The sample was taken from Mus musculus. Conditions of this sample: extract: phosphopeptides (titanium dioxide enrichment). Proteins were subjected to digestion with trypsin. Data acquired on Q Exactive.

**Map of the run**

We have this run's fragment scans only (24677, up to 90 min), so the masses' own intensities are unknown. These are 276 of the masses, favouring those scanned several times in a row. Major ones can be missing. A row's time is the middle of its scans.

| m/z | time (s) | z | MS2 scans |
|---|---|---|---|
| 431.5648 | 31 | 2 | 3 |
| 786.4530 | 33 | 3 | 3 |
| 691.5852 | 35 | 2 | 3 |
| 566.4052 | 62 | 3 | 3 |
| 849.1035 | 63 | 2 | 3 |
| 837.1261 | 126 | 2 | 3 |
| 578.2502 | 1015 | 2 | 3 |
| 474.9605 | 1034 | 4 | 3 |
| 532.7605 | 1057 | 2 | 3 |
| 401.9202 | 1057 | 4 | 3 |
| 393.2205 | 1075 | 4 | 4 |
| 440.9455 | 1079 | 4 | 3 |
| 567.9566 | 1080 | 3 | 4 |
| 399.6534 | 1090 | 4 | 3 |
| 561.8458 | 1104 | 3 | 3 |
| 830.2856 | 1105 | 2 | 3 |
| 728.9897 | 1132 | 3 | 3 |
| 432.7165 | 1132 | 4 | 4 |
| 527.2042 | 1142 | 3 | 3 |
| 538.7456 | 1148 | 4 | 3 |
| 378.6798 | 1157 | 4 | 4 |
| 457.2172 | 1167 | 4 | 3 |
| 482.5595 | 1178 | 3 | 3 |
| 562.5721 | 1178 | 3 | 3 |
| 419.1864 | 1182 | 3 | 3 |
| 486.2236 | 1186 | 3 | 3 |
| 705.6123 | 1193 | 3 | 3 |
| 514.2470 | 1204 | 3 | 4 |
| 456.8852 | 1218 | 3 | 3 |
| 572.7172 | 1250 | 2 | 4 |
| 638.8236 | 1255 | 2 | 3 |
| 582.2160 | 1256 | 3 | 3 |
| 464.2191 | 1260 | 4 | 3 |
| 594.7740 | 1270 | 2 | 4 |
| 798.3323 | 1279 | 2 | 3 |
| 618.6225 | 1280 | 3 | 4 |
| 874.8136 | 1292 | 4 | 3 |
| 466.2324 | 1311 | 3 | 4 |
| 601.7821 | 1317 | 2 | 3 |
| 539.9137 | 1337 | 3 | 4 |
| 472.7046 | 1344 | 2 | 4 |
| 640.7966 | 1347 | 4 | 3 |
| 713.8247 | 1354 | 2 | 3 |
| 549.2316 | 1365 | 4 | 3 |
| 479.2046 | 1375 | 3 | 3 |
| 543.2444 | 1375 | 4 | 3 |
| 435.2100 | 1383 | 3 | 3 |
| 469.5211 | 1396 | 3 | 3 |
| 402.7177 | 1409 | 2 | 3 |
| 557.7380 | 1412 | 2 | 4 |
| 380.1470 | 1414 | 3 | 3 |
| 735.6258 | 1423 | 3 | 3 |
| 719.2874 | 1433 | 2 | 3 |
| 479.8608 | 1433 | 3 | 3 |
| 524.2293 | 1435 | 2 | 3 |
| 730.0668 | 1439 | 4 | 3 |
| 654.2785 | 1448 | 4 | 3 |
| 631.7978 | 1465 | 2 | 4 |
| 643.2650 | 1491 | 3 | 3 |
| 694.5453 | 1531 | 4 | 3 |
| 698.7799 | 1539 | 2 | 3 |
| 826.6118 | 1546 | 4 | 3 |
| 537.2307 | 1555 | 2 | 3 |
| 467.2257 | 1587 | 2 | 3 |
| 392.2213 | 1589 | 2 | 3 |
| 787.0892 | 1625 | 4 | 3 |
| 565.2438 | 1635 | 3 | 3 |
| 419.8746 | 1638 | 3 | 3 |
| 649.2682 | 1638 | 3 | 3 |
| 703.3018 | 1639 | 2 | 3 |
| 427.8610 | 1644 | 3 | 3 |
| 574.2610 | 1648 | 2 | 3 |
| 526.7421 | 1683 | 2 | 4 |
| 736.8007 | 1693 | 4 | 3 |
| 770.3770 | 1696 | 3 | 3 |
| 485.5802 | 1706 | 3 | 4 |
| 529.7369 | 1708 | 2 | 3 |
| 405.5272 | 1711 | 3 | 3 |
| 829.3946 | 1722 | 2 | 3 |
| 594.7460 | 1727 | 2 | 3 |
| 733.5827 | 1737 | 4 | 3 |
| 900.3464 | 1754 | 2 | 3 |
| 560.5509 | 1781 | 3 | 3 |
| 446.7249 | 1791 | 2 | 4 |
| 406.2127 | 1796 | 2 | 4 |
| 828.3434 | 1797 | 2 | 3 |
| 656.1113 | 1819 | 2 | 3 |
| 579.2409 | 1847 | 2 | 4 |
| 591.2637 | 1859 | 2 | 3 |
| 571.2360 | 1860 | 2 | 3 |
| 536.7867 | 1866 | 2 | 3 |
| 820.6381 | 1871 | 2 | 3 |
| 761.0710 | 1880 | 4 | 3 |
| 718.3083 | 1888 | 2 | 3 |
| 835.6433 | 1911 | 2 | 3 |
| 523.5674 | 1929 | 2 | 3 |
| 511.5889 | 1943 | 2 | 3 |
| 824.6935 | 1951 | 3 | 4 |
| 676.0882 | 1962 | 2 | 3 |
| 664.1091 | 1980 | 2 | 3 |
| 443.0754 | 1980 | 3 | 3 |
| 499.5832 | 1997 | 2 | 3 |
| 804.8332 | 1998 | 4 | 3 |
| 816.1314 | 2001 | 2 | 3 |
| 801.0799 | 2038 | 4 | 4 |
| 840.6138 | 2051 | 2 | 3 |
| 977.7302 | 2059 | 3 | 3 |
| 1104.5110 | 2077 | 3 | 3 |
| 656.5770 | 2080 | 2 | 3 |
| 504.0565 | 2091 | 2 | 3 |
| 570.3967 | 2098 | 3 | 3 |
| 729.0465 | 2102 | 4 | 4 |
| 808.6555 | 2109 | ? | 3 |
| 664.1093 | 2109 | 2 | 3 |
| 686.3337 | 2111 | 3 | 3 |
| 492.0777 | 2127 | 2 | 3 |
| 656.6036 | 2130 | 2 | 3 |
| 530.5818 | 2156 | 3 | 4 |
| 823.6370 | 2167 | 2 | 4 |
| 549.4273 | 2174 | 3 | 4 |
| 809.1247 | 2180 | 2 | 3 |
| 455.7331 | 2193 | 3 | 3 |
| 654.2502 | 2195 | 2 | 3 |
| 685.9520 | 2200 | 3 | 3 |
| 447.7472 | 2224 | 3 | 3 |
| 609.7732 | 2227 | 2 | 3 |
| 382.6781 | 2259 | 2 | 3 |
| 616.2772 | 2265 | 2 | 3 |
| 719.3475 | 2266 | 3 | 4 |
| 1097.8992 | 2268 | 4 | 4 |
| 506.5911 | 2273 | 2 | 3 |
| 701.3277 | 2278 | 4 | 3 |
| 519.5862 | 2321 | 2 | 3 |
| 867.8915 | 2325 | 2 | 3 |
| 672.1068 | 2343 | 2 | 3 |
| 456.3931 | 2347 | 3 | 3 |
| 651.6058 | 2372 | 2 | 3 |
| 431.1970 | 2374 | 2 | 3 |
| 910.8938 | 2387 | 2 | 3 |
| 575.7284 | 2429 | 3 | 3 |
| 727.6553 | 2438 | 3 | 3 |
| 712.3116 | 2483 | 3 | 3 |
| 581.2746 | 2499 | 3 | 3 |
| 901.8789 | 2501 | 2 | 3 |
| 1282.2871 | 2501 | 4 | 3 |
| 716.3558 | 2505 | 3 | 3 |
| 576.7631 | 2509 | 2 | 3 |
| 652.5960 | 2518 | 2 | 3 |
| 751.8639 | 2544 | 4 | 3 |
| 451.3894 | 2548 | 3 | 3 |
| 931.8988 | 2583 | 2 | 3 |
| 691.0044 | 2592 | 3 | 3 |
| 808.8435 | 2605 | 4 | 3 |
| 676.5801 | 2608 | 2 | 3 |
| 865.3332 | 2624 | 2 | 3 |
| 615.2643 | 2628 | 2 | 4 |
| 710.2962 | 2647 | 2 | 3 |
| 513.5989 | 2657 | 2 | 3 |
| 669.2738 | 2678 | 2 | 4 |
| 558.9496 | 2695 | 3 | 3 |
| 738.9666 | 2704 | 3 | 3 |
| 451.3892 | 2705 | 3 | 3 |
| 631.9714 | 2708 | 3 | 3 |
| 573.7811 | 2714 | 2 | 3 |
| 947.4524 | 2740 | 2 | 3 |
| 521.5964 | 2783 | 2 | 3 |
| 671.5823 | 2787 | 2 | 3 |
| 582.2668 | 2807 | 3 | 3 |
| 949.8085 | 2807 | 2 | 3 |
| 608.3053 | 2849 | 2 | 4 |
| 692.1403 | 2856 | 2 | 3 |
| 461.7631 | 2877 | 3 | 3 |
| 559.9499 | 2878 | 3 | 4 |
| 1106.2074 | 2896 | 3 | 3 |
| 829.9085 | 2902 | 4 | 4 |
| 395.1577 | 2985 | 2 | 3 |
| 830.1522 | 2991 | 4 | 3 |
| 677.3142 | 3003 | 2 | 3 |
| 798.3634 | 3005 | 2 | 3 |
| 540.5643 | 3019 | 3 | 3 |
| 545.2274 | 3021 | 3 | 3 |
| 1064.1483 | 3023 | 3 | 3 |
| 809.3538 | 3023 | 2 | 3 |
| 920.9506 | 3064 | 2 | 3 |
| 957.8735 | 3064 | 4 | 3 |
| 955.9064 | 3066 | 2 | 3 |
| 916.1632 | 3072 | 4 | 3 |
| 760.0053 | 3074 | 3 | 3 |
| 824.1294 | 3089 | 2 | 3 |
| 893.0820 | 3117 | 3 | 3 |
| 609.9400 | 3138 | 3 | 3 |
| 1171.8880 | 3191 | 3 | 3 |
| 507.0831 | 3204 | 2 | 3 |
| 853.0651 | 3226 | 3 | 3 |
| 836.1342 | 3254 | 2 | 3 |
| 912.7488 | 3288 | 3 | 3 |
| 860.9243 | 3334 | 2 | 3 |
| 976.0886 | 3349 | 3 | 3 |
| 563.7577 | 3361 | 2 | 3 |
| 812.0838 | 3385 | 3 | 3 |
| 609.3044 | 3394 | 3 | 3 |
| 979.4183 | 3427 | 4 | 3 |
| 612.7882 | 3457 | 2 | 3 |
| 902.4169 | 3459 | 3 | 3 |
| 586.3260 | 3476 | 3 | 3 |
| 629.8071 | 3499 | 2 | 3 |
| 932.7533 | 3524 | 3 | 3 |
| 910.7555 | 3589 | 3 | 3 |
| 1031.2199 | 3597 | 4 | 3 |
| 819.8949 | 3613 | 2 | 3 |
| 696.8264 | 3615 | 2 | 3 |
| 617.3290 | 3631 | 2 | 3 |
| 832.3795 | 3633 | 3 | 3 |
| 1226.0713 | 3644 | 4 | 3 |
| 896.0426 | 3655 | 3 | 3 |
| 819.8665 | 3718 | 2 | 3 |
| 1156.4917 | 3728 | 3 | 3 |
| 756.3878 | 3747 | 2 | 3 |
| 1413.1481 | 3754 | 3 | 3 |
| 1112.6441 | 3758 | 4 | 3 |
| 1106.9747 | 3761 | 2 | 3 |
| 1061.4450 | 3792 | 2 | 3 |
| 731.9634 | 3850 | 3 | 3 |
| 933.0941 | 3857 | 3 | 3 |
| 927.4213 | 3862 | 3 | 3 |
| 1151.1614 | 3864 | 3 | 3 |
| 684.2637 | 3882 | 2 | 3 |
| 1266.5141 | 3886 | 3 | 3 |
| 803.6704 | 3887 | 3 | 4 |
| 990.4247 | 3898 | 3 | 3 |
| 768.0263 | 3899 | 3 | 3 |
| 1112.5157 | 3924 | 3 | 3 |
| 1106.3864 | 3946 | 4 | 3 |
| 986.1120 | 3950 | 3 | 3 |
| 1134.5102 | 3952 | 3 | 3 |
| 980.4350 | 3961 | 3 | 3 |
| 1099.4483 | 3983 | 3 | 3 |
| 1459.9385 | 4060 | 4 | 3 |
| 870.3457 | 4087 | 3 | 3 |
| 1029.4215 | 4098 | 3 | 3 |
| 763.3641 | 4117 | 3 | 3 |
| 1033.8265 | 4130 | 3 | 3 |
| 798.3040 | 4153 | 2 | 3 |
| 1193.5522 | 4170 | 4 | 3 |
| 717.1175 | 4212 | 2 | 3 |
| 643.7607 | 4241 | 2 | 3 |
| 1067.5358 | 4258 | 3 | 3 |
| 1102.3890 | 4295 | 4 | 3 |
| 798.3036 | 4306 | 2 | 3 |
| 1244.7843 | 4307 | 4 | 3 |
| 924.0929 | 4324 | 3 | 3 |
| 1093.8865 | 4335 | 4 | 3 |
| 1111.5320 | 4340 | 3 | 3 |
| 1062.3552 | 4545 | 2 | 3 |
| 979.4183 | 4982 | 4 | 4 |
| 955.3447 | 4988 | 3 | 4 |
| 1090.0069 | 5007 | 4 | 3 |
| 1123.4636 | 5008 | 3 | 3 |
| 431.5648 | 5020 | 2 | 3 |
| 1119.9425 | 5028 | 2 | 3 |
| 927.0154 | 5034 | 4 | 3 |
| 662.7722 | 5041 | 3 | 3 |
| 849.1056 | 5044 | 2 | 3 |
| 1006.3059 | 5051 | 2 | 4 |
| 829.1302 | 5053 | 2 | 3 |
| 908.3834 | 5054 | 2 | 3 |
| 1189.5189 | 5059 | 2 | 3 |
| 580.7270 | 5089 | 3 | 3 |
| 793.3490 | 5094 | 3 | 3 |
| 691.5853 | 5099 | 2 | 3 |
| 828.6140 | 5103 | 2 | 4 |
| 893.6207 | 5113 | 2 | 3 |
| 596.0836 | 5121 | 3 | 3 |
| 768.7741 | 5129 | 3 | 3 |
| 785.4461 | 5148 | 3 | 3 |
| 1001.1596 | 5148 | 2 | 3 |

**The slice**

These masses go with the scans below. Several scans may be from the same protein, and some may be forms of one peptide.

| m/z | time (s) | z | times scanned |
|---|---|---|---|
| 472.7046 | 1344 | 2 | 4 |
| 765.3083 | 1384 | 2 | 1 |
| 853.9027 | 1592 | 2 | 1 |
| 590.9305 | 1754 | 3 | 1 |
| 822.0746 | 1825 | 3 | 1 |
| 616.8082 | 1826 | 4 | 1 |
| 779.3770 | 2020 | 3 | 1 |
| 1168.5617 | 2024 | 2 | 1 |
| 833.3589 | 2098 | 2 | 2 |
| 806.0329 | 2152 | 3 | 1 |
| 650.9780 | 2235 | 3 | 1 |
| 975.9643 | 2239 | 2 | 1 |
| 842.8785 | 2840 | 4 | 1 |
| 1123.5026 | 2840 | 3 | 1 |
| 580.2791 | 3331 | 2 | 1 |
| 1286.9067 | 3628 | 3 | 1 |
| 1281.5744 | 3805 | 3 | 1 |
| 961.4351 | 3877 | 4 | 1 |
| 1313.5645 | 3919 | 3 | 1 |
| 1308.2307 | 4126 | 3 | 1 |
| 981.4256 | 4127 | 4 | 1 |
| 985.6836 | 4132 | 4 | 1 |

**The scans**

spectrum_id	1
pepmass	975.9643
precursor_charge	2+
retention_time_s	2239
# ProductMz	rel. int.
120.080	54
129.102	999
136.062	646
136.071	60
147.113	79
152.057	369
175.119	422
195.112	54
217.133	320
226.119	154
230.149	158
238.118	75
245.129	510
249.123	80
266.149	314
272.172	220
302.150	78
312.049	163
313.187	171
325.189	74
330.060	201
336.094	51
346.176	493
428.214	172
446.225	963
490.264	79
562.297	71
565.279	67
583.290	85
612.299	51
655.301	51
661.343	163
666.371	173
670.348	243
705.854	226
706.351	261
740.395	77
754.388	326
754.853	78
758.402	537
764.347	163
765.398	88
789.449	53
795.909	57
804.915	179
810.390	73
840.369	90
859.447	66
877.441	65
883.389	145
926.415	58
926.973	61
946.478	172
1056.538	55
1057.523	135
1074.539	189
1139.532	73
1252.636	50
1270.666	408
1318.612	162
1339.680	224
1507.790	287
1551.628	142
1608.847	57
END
Explained peaks:
147.113,y1
446.225,y4
661.343,y6
758.402,y7
859.447,y8
946.478,y9
1074.539,y10
1270.666,y12
754.853,y14++
245.129,b2
346.176,b3
129.102,y1-H2O
428.214,y4-H2O
740.395,y7-H2O
1056.538,y10-H2O
1057.523,y10-NH3
1252.636,y12-H2O
1339.680,y13-H3PO4
670.348,y13-H3PO4++
705.854,y14-H3PO4++
1507.790,y15-H3PO4
754.388,y15-H3PO4++
804.915,y16-H3PO4++
583.290,b6-H3PO4
217.133,a2
926.973,p-H3PO4++
249.123,internal FT
313.187,internal PSK
325.189,internal PVQ
336.094,internal PAS[Phospho]
612.299,internal PSKPSD
120.080,immonium F
706.351,y14-H3PO4++ isotope
Candidate: PFTPAS[Phospho]PVQSTPSKPSDK
ID confidence: 99%

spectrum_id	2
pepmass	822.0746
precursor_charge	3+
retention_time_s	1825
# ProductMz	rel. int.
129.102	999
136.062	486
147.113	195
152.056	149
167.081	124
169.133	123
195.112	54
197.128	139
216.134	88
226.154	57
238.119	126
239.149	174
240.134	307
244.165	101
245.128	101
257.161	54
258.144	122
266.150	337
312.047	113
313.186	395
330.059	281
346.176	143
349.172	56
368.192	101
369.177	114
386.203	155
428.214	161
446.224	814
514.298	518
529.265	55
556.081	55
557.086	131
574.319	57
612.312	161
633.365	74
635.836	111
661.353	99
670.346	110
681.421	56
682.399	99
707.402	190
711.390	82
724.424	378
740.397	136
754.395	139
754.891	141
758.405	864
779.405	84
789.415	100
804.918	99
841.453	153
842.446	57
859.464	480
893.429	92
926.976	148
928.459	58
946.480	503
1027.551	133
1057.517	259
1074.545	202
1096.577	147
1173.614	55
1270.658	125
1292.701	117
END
Compared with scan 1, this peptide measures about 513.29 Da heavier. The peaks in common include scan 1's y1, y4, y6, y9, y10 and y12. Shifted by that mass: that scan's b2 to 758.405 (b6 here), b3 to 859.464 (b7 here).
Explained peaks:
147.113,y1
349.172,y3
446.224,y4
574.319,y5
661.353,y6
946.480,y9
1074.545,y10
1173.614,y11
1270.658,y12
635.836,y12++
258.144,b2
386.203,b3
514.298,b4
758.405,b6
859.464,b7
1027.551,b9
129.102,y1-H2O
428.214,y4-H2O
928.459,y9-H2O
1057.517,y10-NH3
529.265,y10-NH3++
670.346,y13-H3PO4++
926.976,y18-H3PO4++
240.134,b2-H2O
368.192,b3-H2O
369.177,b3-NH3
740.397,b6-H2O
841.453,b7-H2O
842.446,b7-NH3
1096.577,b10-H3PO4
1292.701,b12-H3PO4
754.395,b14-H3PO4++
804.918,b15-H3PO4++
893.429,b16-H2O++
789.415,p-H3PO4+++
169.133,internal PV-CO
197.128,internal PV
216.134,internal SK
226.154,internal KP
245.128,internal PF
257.161,internal QK
313.186,internal PSK
346.176,internal PFT
754.891,b14-H3PO4++ isotope
Candidate: KEQKPFTPAS[Phospho]PVQSTPSKPSDK
ID confidence: 98%

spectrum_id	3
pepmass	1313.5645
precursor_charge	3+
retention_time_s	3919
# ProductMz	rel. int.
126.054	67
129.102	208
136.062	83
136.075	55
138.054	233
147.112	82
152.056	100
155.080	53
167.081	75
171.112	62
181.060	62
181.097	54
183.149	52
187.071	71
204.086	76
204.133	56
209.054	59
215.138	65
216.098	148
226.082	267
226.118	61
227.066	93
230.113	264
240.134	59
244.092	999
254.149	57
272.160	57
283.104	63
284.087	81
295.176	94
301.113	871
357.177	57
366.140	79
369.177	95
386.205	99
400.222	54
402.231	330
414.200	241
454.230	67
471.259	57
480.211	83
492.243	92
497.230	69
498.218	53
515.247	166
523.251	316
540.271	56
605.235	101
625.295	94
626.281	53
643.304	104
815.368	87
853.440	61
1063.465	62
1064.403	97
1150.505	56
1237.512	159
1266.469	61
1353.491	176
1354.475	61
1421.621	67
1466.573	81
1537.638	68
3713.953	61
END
Explained peaks:
147.112,y1
204.133,y2
402.231,y4
1064.403,y9
1266.469,y11
1353.491,y12
1466.573,y13
1537.638,y14
244.092,b2
301.113,b3
414.200,b4
515.247,b5
643.304,b6
853.440,b8
129.102,y1-H2O
471.259,y5-H3PO4
226.082,b2-H2O
227.066,b2-NH3
283.104,b3-H2O
284.087,b3-NH3
497.230,b5-H2O
498.218,b5-NH3
625.295,b6-H2O
626.281,b6-NH3
216.098,a2
386.205,a4
171.112,internal GI
187.071,internal EG
215.138,internal IT
226.118,internal QP
230.113,internal TQ
254.149,internal GIT-H2O
272.160,internal GIT
605.235,internal PDS[Phospho]PK
Candidate: NEGITQPLPDS[Phospho]PKPM[Oxidation]GTDQAIDALSSDFTC[Carbamidomethyl]SS[Phospho]PTGK
ID confidence: 85%
Next best: none of these - 15%

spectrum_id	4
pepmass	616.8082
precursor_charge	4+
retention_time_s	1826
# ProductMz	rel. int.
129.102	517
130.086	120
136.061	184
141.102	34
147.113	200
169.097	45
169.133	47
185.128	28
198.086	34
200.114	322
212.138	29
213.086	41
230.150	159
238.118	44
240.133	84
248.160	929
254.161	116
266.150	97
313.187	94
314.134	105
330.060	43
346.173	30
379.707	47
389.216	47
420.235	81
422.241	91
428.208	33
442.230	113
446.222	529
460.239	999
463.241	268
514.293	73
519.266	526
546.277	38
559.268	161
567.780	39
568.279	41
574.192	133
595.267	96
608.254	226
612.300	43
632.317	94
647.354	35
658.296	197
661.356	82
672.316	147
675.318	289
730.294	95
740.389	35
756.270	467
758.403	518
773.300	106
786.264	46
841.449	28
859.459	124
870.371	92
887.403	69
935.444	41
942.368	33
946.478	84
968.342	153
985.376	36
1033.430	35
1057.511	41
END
Same neutral mass as scan 2, in a different charge state and at about the same time. A modification may sit on another residue here, which would move the fragments between the two sites. Recurring here: that scan's b4, y1, y4, y6 and y9.
Explained peaks:
147.113,y1
446.222,y4
661.356,y6
758.403,y7
859.459,y8
946.478,y9
514.293,b4
379.707,b6++
346.173,b8+++
129.102,y1-H2O
130.086,y1-NH3
428.208,y4-H2O
740.389,y7-H2O
1057.511,y10-NH3
240.133,b2-H2O
841.449,b7-H3PO4
230.150,a2
612.300,p-H2O++++
313.187,internal PSK
Candidate: KEQKPFT[Phospho]PASPVQSTPSKPSDK
ID confidence: 55%
Next best: KEQKPFTPAS[Phospho]PVQSTPSKPSDK - 30%
The peaks do not settle the modification site.

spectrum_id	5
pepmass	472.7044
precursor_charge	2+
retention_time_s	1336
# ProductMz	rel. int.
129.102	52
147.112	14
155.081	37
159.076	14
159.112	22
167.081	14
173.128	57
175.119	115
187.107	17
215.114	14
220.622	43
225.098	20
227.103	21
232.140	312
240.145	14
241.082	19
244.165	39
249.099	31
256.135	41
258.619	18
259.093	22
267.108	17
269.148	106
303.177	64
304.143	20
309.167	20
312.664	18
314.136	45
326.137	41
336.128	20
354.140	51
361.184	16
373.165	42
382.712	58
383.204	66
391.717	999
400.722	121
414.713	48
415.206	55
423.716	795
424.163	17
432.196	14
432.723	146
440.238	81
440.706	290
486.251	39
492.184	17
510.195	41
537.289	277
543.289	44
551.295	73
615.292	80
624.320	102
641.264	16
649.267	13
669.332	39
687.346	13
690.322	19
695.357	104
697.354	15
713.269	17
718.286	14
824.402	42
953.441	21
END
Explained peaks:
175.119,y1
232.140,y2
361.184,y3
641.264,y5
304.143,b2
713.269,b5
215.114,y2-NH3
543.289,y5-H3PO4
690.322,y6-H3PO4
240.145,b2-CH4SO
373.165,b3-H3PO4
486.251,b4-H3PO4
615.292,b5-H3PO4
649.267,b5-CH4SO
423.716,p-H3PO4++
440.706,p-CH4SO++
Candidate: RM[Oxidation]S[Phospho]LEGR
ID confidence: 99%

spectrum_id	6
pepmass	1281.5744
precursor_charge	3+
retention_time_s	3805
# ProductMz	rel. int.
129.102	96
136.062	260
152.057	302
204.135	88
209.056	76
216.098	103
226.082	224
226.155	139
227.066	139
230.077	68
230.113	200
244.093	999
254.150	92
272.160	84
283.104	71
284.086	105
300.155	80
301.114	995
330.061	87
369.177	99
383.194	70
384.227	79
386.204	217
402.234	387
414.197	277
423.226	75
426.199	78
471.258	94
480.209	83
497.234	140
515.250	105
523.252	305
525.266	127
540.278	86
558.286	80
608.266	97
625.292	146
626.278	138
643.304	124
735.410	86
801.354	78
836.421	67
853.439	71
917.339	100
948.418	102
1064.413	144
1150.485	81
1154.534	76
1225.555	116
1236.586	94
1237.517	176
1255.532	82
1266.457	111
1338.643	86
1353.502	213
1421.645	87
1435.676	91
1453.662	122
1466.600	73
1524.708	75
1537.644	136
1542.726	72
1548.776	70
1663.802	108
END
Against scan 3, this peptide measures about 95.97 Da lighter. The peaks in common include that scan's b8, y2, y4, y9, y11, y12, y13 and y14.
Explained peaks:
204.135,y2
402.234,y4
917.339,y8
1064.413,y9
1266.457,y11
1353.502,y12
1466.600,y13
1537.644,y14
244.093,b2
301.114,b3
414.197,b4
515.250,b5
643.304,b6
853.439,b8
129.102,y1-H2O
384.227,y4-H2O
471.258,y5-H3PO4
558.286,y6-H3PO4
1255.532,y12-H3PO4
226.082,b2-H2O
227.066,b2-NH3
283.104,b3-H2O
284.086,b3-NH3
497.234,b5-H2O
625.292,b6-H2O
626.278,b6-NH3
836.421,b8-NH3
216.098,a2
386.204,a4
226.155,internal PK
230.113,internal TQ
254.150,internal GIT-H2O
272.160,internal GIT
300.155,internal EGI
423.226,internal PLPD
525.266,internal PDSPK
Candidate: NEGITQPLPDSPKPMGTDQAIDALSSDFTC[Carbamidomethyl]SS[Phospho]PTGK
ID confidence: 85%
Next best: none of these - 15%

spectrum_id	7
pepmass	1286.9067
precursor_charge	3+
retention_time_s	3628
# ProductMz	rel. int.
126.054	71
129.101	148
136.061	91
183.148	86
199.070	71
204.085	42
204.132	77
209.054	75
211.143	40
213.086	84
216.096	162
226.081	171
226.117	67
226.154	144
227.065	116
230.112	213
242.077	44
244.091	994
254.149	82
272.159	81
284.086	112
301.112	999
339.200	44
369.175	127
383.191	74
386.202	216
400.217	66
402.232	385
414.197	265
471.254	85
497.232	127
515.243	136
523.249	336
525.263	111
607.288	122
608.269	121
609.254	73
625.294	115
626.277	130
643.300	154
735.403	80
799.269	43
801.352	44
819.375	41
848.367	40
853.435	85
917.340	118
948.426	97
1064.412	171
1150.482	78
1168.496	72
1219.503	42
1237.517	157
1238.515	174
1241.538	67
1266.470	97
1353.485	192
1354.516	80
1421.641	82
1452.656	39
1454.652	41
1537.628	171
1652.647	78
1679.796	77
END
Against scan 3, the neutral mass is about 79.97 Da lighter. Recurring here: scan 3's b6, b8, y2, y4, y9, y11, y12 and y14.
Explained peaks:
204.132,y2
402.232,y4
917.340,y8
1064.412,y9
1266.470,y11
1353.485,y12
1537.628,y14
1652.647,y15
244.091,b2
301.112,b3
414.197,b4
515.243,b5
643.300,b6
853.435,b8
129.101,y1-H2O
471.254,y5-H3PO4
799.269,y7-NH3
1168.496,y11-H3PO4
1454.652,y28-H3PO4++
226.081,b2-H2O
227.065,b2-NH3
284.086,b3-NH3
497.232,b5-H2O
625.294,b6-H2O
626.277,b6-NH3
216.096,a2
386.202,a4
183.148,internal PL-CO
211.143,internal PL
213.086,internal PD
226.117,internal QP
226.154,internal PK
230.112,internal TQ
254.149,internal GIT-H2O
272.159,internal GIT
339.200,internal QPL
400.217,internal GITQ
525.263,internal PDSPK
Candidate: NEGITQPLPDSPKPM[Oxidation]GTDQAIDALSSDFTC[Carbamidomethyl]SS[Phospho]PTGK
ID confidence: 85%
Next best: none of these - 15%

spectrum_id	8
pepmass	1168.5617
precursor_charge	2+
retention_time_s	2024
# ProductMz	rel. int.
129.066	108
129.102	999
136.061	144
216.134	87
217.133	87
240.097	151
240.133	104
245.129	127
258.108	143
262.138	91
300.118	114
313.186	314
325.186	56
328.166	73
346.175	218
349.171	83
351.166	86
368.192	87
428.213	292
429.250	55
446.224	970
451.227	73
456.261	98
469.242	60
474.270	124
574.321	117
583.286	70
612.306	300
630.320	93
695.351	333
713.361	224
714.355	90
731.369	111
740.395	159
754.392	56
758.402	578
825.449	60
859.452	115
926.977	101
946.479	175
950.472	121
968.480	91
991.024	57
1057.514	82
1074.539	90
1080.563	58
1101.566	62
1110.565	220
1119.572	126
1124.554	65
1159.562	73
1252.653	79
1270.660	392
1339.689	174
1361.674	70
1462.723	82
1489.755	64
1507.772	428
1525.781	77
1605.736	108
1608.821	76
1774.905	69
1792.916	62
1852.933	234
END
Against scan 2, this peptide measures about 128.09 Da lighter. The peaks in common include that scan's y3, y4, y5, y9, y10 and y12. Moved by the same mass: that scan's b3 to 258.108 (b2 here), b6 to 630.320 (b5 here), b7 to 731.369 (b6 here).
Explained peaks:
262.138,y2
349.171,y3
446.224,y4
574.321,y5
758.402,y7
859.452,y8
946.479,y9
1074.539,y10
1270.660,y12
1605.736,y15
258.108,b2
630.320,b5
731.369,b6
129.102,y1-H2O
428.213,y4-H2O
740.395,y7-H2O
1057.514,y10-NH3
1252.653,y12-H2O
1339.689,y13-H3PO4
1507.772,y15-H3PO4
754.392,y15-H3PO4++
1608.821,y16-H3PO4
1852.933,y18-H3PO4
926.977,y18-H3PO4++
991.024,y19-H3PO4++
240.097,b2-H2O
368.192,b3-H2O
612.306,b5-H2O
713.361,b6-H2O
714.355,b6-NH3
968.480,b9-H3PO4
1792.916,b17-H3PO4
1119.572,p-H3PO4++
1159.562,p-H2O++
216.134,internal SK
217.133,internal PF-CO
245.129,internal PF
300.118,internal PSD
313.186,internal PSK
325.186,internal PVQ
328.166,internal PFT-H2O
346.175,internal PFT
474.270,internal KPFT
Candidate: EQKPFTPAS[Phospho]PVQSTPSKPSDK
ID confidence: 99%

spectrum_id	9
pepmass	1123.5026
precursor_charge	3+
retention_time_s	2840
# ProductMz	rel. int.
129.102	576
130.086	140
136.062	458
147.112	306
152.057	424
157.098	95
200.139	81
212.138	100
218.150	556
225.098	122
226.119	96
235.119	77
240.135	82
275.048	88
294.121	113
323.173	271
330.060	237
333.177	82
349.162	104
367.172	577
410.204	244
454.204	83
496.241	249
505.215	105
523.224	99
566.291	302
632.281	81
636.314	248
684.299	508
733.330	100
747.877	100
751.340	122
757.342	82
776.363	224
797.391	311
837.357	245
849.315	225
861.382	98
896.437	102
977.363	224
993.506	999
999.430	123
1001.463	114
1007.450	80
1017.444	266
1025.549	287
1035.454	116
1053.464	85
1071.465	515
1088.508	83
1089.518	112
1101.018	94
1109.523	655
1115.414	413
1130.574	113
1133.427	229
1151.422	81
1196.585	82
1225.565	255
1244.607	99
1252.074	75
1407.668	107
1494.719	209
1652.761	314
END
Explained peaks:
147.112,y1
218.150,y2
333.177,y3
496.241,y4
684.299,y6
797.391,y7
896.437,y8
993.506,y9
1130.574,y10
1244.607,y11
1407.668,y12
1494.719,y13
1652.761,y15
1109.523,y21++
1196.585,y23++
367.172,b3
454.204,b4
849.315,b7
977.363,b8
1151.422,b10
129.102,y1-H2O
130.086,y1-NH3
200.139,y2-H2O
1101.018,y21-NH3++
1252.074,y24-NH3++
349.162,b3-H2O
523.224,b5-H3PO4
636.314,b6-H3PO4
751.340,b7-H3PO4
1053.464,b10-H3PO4
1133.427,b10-H2O
157.098,internal GV
225.098,internal HS
226.119,internal PQ
235.119,internal HP
323.173,internal PPQ
410.204,internal SPPQ
566.291,internal PPQSGV
Candidate: TQHSS[Phospho]LDQSSPPQSGVSASYNHPVLGMYDAK
ID confidence: 90%
Next best: TQHS[Phospho]SLDQSSPPQSGVSASYNHPVLGMYDAK - 5%
The peaks do not settle the modification site.

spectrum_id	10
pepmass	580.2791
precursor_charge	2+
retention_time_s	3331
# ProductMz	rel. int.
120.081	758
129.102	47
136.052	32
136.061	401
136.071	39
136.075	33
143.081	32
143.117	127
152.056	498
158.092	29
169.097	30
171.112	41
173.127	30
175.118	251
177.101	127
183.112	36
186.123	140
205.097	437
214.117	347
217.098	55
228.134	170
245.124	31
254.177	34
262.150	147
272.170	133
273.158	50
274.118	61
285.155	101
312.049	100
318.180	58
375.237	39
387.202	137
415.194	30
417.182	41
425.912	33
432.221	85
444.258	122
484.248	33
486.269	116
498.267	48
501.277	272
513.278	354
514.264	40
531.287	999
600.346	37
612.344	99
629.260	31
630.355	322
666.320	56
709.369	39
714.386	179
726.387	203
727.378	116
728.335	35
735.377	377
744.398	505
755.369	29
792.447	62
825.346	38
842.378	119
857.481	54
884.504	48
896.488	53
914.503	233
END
Explained peaks:
175.118,y1
262.150,y2
375.237,y3
629.260,y5
728.335,y6
842.378,y7
205.097,b2
318.180,b3
432.221,b4
531.287,b5
158.092,y1-NH3
245.124,y2-NH3
444.258,y4-H3PO4
630.355,y6-H3PO4
744.398,y7-H3PO4
825.346,y7-NH3
857.481,y8-H3PO4
914.503,y9-H3PO4
415.194,b4-NH3
513.278,b5-H2O
514.264,b5-NH3
177.101,a2
143.117,internal GL-CO
171.112,internal GL
186.123,internal NV-CO
214.117,internal NV
228.134,internal LN
285.155,internal GLN
120.081,immonium F
Candidate: FGLNVSS[Phospho]ISR
ID confidence: 85%
Next best: FGLNVS[Phospho]SISR - 15%
The peaks do not settle the modification site.

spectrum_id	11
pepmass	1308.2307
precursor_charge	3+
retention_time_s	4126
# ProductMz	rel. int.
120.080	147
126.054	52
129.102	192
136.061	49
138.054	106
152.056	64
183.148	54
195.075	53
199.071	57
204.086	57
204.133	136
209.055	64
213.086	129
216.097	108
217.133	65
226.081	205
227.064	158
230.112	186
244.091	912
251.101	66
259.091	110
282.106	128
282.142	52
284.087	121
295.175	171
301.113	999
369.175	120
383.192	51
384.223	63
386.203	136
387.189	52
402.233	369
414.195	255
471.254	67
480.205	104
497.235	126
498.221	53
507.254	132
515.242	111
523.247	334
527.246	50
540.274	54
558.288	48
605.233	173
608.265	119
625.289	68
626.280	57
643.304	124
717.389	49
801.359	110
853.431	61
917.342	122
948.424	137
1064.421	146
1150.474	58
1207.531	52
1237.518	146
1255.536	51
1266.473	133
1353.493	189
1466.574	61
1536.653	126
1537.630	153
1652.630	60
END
Compared with scan 6, this peptide measures about 79.97 Da heavier. The peaks in common include scan 6's y2, y4, y8, y9, y11, y12, y13 and y14.
Explained peaks:
204.133,y2
402.233,y4
917.342,y8
1064.421,y9
1266.473,y11
1353.493,y12
1466.574,y13
1537.630,y14
1652.630,y15
244.091,b2
301.113,b3
414.195,b4
515.242,b5
643.304,b6
853.431,b8
129.102,y1-H2O
384.223,y4-H2O
471.254,y5-H3PO4
558.288,y6-H3PO4
1255.536,y12-H3PO4
226.081,b2-H2O
227.064,b2-NH3
284.087,b3-NH3
497.235,b5-H2O
498.221,b5-NH3
625.289,b6-H2O
626.280,b6-NH3
216.097,a2
386.203,a4
213.086,internal PD
230.112,internal TQ
605.233,internal PDS[Phospho]PK
120.080,immonium F
Candidate: NEGITQPLPDS[Phospho]PKPMGTDQAIDALSSDFTC[Carbamidomethyl]SS[Phospho]PTGK
ID confidence: 80%
Next best: NEGITQPLPDSPKPMGT[Phospho]DQAIDALSSDFTC[Carbamidomethyl]SS[Phospho]PTGK - 5%; none of these - 15%
The peaks do not settle the modification site.

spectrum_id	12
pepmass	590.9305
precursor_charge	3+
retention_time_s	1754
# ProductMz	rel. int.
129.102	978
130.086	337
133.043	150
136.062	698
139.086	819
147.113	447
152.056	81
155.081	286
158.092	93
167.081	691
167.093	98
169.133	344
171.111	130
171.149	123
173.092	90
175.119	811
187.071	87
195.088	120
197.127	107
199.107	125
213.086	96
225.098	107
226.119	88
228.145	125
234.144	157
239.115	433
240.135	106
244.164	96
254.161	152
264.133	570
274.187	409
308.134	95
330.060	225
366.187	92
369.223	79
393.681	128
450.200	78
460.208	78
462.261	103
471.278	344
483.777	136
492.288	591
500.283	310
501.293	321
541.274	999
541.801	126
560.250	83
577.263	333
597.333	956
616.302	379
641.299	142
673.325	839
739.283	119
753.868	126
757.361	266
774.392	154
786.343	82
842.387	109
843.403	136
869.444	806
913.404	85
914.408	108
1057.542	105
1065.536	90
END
Explained peaks:
175.119,y1
616.302,y5
673.325,y6
869.444,y8
1057.542,y10
753.868,y15++
158.092,y1-NH3
167.081,b2-H3PO4
264.133,b3-H3PO4
Candidate: S[Phospho]PPASGHSTPVGPTQDR
ID confidence: 85%
Next best: none of these - 15%

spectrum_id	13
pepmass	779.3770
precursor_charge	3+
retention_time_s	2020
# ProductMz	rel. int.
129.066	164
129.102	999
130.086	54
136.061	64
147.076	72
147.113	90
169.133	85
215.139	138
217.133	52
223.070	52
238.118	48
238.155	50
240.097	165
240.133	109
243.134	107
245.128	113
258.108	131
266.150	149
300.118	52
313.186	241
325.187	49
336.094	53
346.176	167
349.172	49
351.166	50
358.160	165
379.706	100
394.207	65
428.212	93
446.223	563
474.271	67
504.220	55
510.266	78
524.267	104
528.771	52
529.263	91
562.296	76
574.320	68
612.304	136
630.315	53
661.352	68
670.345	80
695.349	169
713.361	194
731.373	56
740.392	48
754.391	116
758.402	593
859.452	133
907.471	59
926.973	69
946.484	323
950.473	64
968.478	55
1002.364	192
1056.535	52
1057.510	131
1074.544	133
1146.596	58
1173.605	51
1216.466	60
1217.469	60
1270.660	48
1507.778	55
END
Same neutral mass as scan 8, at another charge and at about the same time. Recurring here: that scan's y3, y4, y5, y7, y8, y9, y10 and y12.
Explained peaks:
147.113,y1
349.172,y3
446.223,y4
574.320,y5
661.352,y6
758.402,y7
379.706,y7++
859.452,y8
946.484,y9
1074.544,y10
1173.605,y11
1270.660,y12
258.108,b2
731.373,b6
129.102,y1-H2O
130.086,y1-NH3
428.212,y4-H2O
740.392,y7-H2O
1056.535,y10-H2O
1057.510,y10-NH3
528.771,y10-H2O++
529.263,y10-NH3++
670.345,y13-H3PO4++
1507.778,y15-H3PO4
754.391,y15-H3PO4++
926.973,y18-H3PO4++
240.097,b2-H2O
713.361,b6-H2O
968.478,b9-H3PO4
217.133,internal PF-CO
245.128,internal PF
300.118,internal PSD
313.186,internal PSK
325.187,internal PVQ
336.094,internal PAS[Phospho]
346.176,internal PFT
474.271,internal KPFT
Candidate: EQKPFTPAS[Phospho]PVQSTPSKPSDK
ID confidence: 99%

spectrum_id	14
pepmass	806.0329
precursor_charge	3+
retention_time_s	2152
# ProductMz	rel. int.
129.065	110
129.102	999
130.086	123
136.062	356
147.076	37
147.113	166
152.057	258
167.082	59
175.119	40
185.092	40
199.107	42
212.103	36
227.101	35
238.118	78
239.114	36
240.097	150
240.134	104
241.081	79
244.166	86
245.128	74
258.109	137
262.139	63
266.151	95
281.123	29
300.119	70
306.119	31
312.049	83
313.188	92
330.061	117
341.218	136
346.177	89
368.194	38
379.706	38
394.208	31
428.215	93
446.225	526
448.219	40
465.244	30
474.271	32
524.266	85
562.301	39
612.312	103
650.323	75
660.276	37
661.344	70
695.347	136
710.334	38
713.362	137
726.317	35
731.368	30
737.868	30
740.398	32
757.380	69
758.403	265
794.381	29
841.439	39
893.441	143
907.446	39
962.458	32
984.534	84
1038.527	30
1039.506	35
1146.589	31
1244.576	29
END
Compared with scan 13, the neutral mass is about 79.97 Da heavier. Recurring here: that scan's b2, b6, y1, y4, y6, y7 and y7++.
Explained peaks:
147.113,y1
262.139,y2
446.225,y4
661.344,y6
758.403,y7
379.706,y7++
258.109,b2
731.368,b6
129.102,y1-H2O
130.086,y1-NH3
428.215,y4-H2O
740.398,y7-H2O
841.439,y8-H3PO4
710.334,y13-H3PO4++
794.381,y15-H3PO4++
240.097,b2-H2O
241.081,b2-NH3
368.194,b3-H2O
185.092,b3-NH3++
465.244,b4-H2O
612.312,b5-H2O
713.362,b6-H2O
1244.576,b11-H2O
300.119,internal PSD
313.188,internal PSK
346.177,internal PFT
474.271,internal KPFT
660.276,internal PAS[Phospho]PVQ
Candidate: EQKPFTPAS[Phospho]PVQST[Phospho]PSKPSDK
ID confidence: 55%
Next best: EQKPFTPAS[Phospho]PVQS[Phospho]TPSKPSDK - 25%; EQKPFTPASPVQS[Phospho]T[Phospho]PSKPSDK - 10%
The peaks do not settle the modification site.

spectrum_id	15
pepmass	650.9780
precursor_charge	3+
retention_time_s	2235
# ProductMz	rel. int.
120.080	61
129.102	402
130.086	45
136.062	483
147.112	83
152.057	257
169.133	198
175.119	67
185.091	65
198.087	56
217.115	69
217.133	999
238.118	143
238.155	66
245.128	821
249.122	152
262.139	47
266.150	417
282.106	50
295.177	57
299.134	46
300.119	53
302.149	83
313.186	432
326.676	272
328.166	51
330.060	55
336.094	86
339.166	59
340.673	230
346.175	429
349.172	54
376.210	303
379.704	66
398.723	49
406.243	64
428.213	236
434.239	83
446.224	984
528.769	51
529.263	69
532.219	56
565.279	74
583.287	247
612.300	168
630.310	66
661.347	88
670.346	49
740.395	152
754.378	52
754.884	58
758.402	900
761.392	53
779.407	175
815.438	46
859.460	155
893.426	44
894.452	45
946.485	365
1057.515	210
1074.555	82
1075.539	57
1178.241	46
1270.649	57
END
Same neutral mass as scan 1, in a different charge state and at about the same time. Shared peaks include scan 1's y1, y4, y6, y7, y8, y9, y10 and y12.
Explained peaks:
147.112,y1
262.139,y2
349.172,y3
446.224,y4
661.347,y6
758.402,y7
379.704,y7++
859.460,y8
946.485,y9
1074.555,y10
1270.649,y12
245.128,b2
346.175,b3
129.102,y1-H2O
130.086,y1-NH3
428.213,y4-H2O
740.395,y7-H2O
1057.515,y10-NH3
528.769,y10-H2O++
529.263,y10-NH3++
670.346,y13-H3PO4++
754.378,y15-H3PO4++
328.166,b3-H2O
583.287,b6-H3PO4
779.407,b8-H3PO4
217.133,a2
185.091,internal PS
249.122,internal FT
282.106,internal PSD-H2O
295.177,internal PSK-H2O
300.119,internal PSD
313.186,internal PSK
336.094,internal PAS[Phospho]
532.219,internal PAS[Phospho]PV
612.300,internal PSKPSD
120.080,immonium F
754.884,y15-H3PO4++ isotope
Candidate: PFTPAS[Phospho]PVQSTPSKPSDK
ID confidence: 99%

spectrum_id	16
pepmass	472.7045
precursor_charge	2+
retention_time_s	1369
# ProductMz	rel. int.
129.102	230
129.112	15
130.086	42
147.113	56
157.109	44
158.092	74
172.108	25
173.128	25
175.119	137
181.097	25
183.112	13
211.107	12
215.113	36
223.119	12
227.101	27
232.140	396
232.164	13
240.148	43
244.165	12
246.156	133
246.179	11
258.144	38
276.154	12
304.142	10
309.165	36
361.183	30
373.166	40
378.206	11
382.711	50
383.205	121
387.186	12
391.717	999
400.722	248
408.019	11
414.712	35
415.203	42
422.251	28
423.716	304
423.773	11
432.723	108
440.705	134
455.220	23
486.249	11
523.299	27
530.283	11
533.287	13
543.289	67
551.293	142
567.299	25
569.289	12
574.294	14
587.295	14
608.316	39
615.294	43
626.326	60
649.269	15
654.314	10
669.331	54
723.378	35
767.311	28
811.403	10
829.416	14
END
The same precursor as scan 5. Recurring here: scan 5's b2, y1, y2 and y3.
Explained peaks:
175.119,y1
232.140,y2
361.183,y3
304.142,b2
157.109,y1-H2O
158.092,y1-NH3
215.113,y2-NH3
543.289,y5-H3PO4
373.166,b3-H3PO4
486.249,b4-H3PO4
615.294,b5-H3PO4
649.269,b5-CH4SO
129.112,a1
276.154,a2
423.716,p-H3PO4++
440.705,p-CH4SO++
Candidate: RM[Oxidation]S[Phospho]LEGR
ID confidence: 99%

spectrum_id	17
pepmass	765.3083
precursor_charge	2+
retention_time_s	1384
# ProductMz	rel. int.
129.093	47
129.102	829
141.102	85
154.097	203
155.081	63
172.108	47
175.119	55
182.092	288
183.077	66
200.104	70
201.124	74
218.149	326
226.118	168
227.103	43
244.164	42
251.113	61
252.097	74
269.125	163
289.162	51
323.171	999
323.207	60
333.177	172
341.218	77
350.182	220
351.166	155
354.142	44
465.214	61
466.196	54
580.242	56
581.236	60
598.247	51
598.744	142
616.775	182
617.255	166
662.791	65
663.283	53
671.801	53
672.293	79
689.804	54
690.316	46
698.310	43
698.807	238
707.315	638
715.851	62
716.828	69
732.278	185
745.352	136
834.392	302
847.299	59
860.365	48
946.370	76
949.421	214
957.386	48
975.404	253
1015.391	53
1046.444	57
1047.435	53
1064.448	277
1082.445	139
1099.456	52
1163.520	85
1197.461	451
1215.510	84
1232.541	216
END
Explained peaks:
218.149,y2
333.177,y3
834.392,y7
949.421,y8
1064.448,y9
1163.520,y10
200.104,b2
1197.461,b10
201.124,y2-NH3
1046.444,y9-H2O
1047.435,y9-NH3
1232.541,y11-H3PO4
616.775,y11-H3PO4++
182.092,b2-H2O
183.077,b2-NH3
269.125,b3-H3PO4
598.247,b6-H3PO4
1099.456,b10-H3PO4
671.801,b12-H3PO4++
172.108,a2
Candidate: QAS[Phospho]VDDSREEDKA
ID confidence: 99%

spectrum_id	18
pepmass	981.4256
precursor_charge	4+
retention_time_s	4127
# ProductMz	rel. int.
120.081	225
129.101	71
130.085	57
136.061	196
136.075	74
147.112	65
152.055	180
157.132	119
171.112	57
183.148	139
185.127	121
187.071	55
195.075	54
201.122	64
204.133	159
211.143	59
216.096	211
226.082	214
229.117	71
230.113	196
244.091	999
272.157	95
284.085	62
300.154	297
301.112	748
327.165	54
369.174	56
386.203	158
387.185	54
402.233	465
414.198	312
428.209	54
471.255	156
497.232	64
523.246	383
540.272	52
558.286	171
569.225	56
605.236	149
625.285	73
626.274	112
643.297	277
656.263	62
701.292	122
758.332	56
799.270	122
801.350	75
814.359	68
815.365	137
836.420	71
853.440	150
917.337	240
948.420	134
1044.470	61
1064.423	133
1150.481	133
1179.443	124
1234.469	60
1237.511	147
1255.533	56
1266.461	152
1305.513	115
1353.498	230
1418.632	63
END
Relative to scan 6, the neutral mass is about 79.97 Da heavier. Shared peaks include that scan's b4, b6, b8, y2, y4, y8, y11 and y12.
Explained peaks:
147.112,y1
204.133,y2
402.233,y4
569.225,y5
656.263,y6
917.337,y8
1179.443,y10
1266.461,y11
1353.498,y12
244.091,b2
301.112,b3
414.198,b4
643.297,b6
853.440,b8
129.101,y1-H2O
130.085,y1-NH3
471.255,y5-H3PO4
558.286,y6-H3PO4
799.270,y7-NH3
1255.533,y12-H3PO4
226.082,b2-H2O
284.085,b3-NH3
497.232,b5-H2O
625.285,b6-H2O
626.274,b6-NH3
836.420,b8-NH3
216.096,a2
386.203,a4
157.132,internal AI-CO
171.112,internal GI
183.148,internal PL-CO
185.127,internal AI
187.071,internal EG
201.122,internal LS
211.143,internal PL
229.117,internal ID
230.113,internal TQ
272.157,internal GIT
300.154,internal EGI
327.165,internal TQP
387.185,internal DALS
428.209,internal DQAI
120.081,immonium F
Candidate: NEGITQPLPDS[Phospho]PKPMGTDQAIDALSSDFTC[Carbamidomethyl]SS[Phospho]PTGK
ID confidence: 80%
Next best: NEGITQPLPDSPKPMGT[Phospho]DQAIDALSSDFTC[Carbamidomethyl]SS[Phospho]PTGK - 5%
The peaks do not settle the modification site.

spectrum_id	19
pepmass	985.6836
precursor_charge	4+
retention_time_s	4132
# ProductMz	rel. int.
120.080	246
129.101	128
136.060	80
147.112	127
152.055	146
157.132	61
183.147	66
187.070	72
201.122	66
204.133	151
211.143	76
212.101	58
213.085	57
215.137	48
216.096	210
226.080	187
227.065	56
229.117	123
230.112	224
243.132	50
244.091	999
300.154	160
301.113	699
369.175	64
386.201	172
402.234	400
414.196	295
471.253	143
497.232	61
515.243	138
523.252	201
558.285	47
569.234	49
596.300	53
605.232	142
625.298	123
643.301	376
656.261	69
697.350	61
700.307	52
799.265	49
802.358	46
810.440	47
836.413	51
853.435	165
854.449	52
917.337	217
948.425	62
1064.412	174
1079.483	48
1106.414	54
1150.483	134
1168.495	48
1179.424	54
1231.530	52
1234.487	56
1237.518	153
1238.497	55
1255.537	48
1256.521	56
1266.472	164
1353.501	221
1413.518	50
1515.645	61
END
Explained peaks:
147.112,y1
204.133,y2
402.234,y4
569.234,y5
656.261,y6
917.337,y8
1064.412,y9
1179.424,y10
1266.472,y11
1353.501,y12
244.091,b2
301.113,b3
414.196,b4
515.243,b5
643.301,b6
853.435,b8
129.101,y1-H2O
471.253,y5-H3PO4
558.285,y6-H3PO4
799.265,y7-NH3
1168.495,y11-H3PO4
226.080,b2-H2O
227.065,b2-NH3
497.232,b5-H2O
625.298,b6-H2O
836.413,b8-NH3
216.096,a2
386.201,a4
183.147,internal PL-CO
187.070,internal EG
201.122,internal LS
211.143,internal PL
212.101,internal TQ-H2O
213.085,internal PD
215.137,internal IT
229.117,internal ID
230.112,internal TQ
300.154,internal EGI
605.232,internal PDS[Phospho]PK
120.080,immonium F
Candidate: NEGITQPLPDS[Phospho]PKPM[Oxidation]GTDQAIDALSSDFTC[Carbamidomethyl]SS[Phospho]PTGK via the M+1 peak
ID confidence: 85%
Next best: none of these - 15%

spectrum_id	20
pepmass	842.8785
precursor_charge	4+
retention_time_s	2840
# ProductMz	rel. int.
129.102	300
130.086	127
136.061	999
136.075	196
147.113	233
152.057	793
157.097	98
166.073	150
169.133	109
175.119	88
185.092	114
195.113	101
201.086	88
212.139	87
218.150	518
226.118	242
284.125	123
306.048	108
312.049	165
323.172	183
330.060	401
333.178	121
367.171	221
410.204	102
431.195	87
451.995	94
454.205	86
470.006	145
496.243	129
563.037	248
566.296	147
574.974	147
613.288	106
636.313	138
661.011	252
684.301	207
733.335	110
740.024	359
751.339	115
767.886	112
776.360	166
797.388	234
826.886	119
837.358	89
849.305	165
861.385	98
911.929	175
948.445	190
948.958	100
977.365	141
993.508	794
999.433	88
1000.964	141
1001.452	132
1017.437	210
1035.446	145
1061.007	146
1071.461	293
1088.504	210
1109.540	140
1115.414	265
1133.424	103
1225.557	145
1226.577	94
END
The same neutral mass as scan 9, at another charge and at about the same time. The peaks in common include that scan's y1, y2, y3, y4, y6, y7, y9 and y21++.
Explained peaks:
147.113,y1
218.150,y2
333.178,y3
496.243,y4
684.301,y6
797.388,y7
993.508,y9
826.886,y15++
948.445,y18++
1061.007,y20++
1109.540,y21++
740.024,y21+++
1001.452,y28+++
367.171,b3
454.205,b4
849.305,b7
977.365,b8
129.102,y1-H2O
130.086,y1-NH3
636.313,b6-H3PO4
751.339,b7-H3PO4
1133.424,b10-H2O
323.172,internal PPQ
410.204,internal SPPQ
566.296,internal PPQSGV
136.075,immonium Y
Candidate: TQHSS[Phospho]LDQSSPPQSGVSASYNHPVLGMYDAK
ID confidence: 90%
Next best: TQHS[Phospho]SLDQSSPPQSGVSASYNHPVLGMYDAK - 5%
The peaks do not settle the modification site.

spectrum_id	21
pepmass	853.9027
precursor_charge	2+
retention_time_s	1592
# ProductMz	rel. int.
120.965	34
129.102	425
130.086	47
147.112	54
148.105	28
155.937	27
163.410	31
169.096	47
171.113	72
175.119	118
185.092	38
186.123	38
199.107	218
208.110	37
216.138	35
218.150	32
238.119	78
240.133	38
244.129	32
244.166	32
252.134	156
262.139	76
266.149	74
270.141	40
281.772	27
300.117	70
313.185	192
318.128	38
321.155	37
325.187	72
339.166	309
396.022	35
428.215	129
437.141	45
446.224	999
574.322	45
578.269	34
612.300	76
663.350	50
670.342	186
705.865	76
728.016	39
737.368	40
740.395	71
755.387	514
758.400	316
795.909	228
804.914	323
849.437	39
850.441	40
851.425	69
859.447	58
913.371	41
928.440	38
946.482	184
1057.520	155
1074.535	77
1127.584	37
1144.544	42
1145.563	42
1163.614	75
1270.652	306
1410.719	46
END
Compared with scan 15, this peptide measures about 244.12 Da lighter. Recurring here: scan 15's y1, y2, y4, y7, y8, y9, y10 and y12.
Explained peaks:
147.112,y1
262.139,y2
446.224,y4
574.322,y5
758.400,y7
859.447,y8
946.482,y9
1074.535,y10
1270.652,y12
199.107,b2
270.141,b3
437.141,b4
129.102,y1-H2O
130.086,y1-NH3
244.129,y2-H2O
428.215,y4-H2O
740.395,y7-H2O
1057.520,y10-NH3
670.342,y13-H3PO4++
1410.719,y14-H3PO4
705.865,y14-H3PO4++
252.134,b3-H2O
339.166,b4-H3PO4
663.350,b7-H3PO4
851.425,b9-H3PO4
1163.614,b12-H3PO4
171.113,a2
804.914,p-H3PO4++
169.096,internal PA
185.092,internal PS
300.117,internal PSD
313.185,internal PSK
325.187,internal PVQ
612.300,internal PSKPSD
Candidate: TPAS[Phospho]PVQSTPSKPSDK
ID confidence: 99%

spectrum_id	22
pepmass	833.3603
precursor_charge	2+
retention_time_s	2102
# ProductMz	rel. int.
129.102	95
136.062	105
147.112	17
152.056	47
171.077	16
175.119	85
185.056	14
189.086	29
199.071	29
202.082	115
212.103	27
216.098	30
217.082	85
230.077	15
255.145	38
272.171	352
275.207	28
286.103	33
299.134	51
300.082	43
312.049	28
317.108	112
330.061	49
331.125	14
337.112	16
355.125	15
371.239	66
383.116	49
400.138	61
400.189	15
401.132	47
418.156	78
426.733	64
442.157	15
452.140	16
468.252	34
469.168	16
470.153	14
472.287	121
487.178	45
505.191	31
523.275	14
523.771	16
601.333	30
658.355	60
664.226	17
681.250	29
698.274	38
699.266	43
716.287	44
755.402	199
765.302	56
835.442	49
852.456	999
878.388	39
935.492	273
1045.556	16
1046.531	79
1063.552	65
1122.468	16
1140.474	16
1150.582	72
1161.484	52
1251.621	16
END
Explained peaks:
175.119,y1
272.171,y2
371.239,y3
472.287,y4
601.333,y5
658.355,y6
755.402,y7
852.456,y8
426.733,y8++
202.082,b2
317.108,b3
418.156,b4
505.191,b5
255.145,y2-NH3
935.492,y9-H3PO4
468.252,y9-H3PO4++
1063.552,y10-H3PO4
1150.582,y11-H3PO4
1251.621,y12-H3PO4
185.056,b2-NH3
300.082,b3-NH3
401.132,b4-NH3
487.178,b5-H2O
716.287,b7-H3PO4
171.077,internal TS-H2O
189.086,internal TS
199.071,internal DT-H2O
216.098,internal SQ
217.082,internal DT
230.077,internal ND
331.125,internal NDT
Candidate: SNDTSQT[Phospho]PPGETVPR
ID confidence: 99%

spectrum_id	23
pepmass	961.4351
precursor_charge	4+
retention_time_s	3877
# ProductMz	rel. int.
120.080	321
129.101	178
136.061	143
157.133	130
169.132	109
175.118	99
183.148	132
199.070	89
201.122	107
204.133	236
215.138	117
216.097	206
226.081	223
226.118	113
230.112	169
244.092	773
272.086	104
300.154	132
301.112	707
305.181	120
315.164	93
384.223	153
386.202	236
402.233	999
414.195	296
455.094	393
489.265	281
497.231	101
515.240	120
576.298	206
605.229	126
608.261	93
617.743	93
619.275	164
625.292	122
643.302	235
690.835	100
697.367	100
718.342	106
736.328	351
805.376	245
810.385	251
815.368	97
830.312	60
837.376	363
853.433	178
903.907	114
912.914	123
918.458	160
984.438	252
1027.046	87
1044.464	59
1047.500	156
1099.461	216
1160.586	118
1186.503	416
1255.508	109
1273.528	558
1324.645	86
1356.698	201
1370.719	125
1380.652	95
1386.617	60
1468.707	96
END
The same neutral mass as scan 6, in a different charge state. A modification may sit on another residue here, which would move the fragments between the two sites. The peaks in common include scan 6's b2, b3, b4, b5, b6, b8, y2 and y4.
Explained peaks:
204.133,y2
305.181,y3
402.233,y4
489.265,y5
576.298,y6
736.328,y7
837.376,y8
984.438,y9
1099.461,y10
1186.503,y11
1273.528,y12
1386.617,y13
244.092,b2
301.112,b3
414.195,b4
515.240,b5
643.302,b6
853.433,b8
129.101,y1-H2O
384.223,y4-H2O
1255.508,y12-H2O
226.081,b2-H2O
497.231,b5-H2O
625.292,b6-H2O
1047.500,b10-H2O
216.097,a2
386.202,a4
201.122,internal LS
215.138,internal IT
226.118,internal QP
230.112,internal TQ
300.154,internal EGI
605.229,internal PDS[Phospho]PK
120.080,immonium F
Candidate: NEGITQPLPDS[Phospho]PKPMGTDQAIDALSSDFTC[Carbamidomethyl]SSPTGK
ID confidence: 98%

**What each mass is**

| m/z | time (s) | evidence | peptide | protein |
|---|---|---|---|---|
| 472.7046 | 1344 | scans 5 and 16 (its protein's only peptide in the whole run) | RM[Oxidation]S[Phospho]LEGR | Casp8 (rests on one peptide) |
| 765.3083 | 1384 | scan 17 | QAS[Phospho]VDDSREEDKA | Ssh3 |
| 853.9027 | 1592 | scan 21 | TPAS[Phospho]PVQSTPSKPSDK | Cast |
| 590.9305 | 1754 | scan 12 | S[Phospho]PPASGHSTPVGPTQDR | Ssh3 |
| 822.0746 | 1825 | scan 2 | KEQKPFTPAS[Phospho]PVQSTPSKPSDK | Cast |
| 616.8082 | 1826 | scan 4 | KEQKPFT[Phospho]PASPVQSTPSKPSDK (site uncertain) | Cast |
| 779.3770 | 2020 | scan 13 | EQKPFTPAS[Phospho]PVQSTPSKPSDK | Cast |
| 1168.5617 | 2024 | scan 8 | EQKPFTPAS[Phospho]PVQSTPSKPSDK | Cast |
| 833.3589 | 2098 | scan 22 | SNDTSQT[Phospho]PPGETVPR | Cast |
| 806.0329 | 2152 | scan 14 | EQKPFTPAS[Phospho]PVQST[Phospho]PSKPSDK (site uncertain) | Cast |
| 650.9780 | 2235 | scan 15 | PFTPAS[Phospho]PVQSTPSKPSDK | Cast |
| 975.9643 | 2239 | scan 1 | PFTPAS[Phospho]PVQSTPSKPSDK | Cast |
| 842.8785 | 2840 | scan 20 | TQHSS[Phospho]LDQSSPPQSGVSASYNHPVLGMYDAK (site uncertain) | Hdac4 |
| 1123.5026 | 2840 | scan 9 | TQHSS[Phospho]LDQSSPPQSGVSASYNHPVLGMYDAK (site uncertain) | Hdac4 |
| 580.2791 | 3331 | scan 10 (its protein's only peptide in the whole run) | FGLNVSS[Phospho]ISR (site uncertain) | Sarnp (rests on one peptide) |
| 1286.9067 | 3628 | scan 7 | NEGITQPLPDSPKPM[Oxidation]GTDQAIDALSSDFTC[Carbamidomethyl]SS[Phospho]PTGK | Cast |
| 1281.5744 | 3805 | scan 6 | NEGITQPLPDSPKPMGTDQAIDALSSDFTC[Carbamidomethyl]SS[Phospho]PTGK | Cast |
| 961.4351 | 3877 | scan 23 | NEGITQPLPDS[Phospho]PKPMGTDQAIDALSSDFTC[Carbamidomethyl]SSPTGK | Cast |
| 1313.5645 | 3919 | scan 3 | NEGITQPLPDS[Phospho]PKPM[Oxidation]GTDQAIDALSSDFTC[Carbamidomethyl]SS[Phospho]PTGK | Cast |
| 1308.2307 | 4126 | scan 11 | NEGITQPLPDS[Phospho]PKPMGTDQAIDALSSDFTC[Carbamidomethyl]SS[Phospho]PTGK (site uncertain) | Cast |
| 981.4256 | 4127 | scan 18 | NEGITQPLPDS[Phospho]PKPMGTDQAIDALSSDFTC[Carbamidomethyl]SS[Phospho]PTGK (site uncertain) | Cast |
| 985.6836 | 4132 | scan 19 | NEGITQPLPDS[Phospho]PKPM[Oxidation]GTDQAIDALSSDFTC[Carbamidomethyl]SS[Phospho]PTGK via the M+1 peak | Cast |

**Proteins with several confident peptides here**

- Scans 1, 2, 3, 4, 6, 7, 8, 11, 13, 14, 15, 18, 19, 21, 22 and 23: 6 peptides of Calpastatin (Cast, P51125). These scans cover residues 210-231, 293-328 and 473-487 of its 788 residues.
- Scans 12 and 17: 2 peptides of Protein phosphatase Slingshot homolog 3 (Ssh3, Q8K330). These scans cover residues 9-25 and 637-649 of its 649 residues.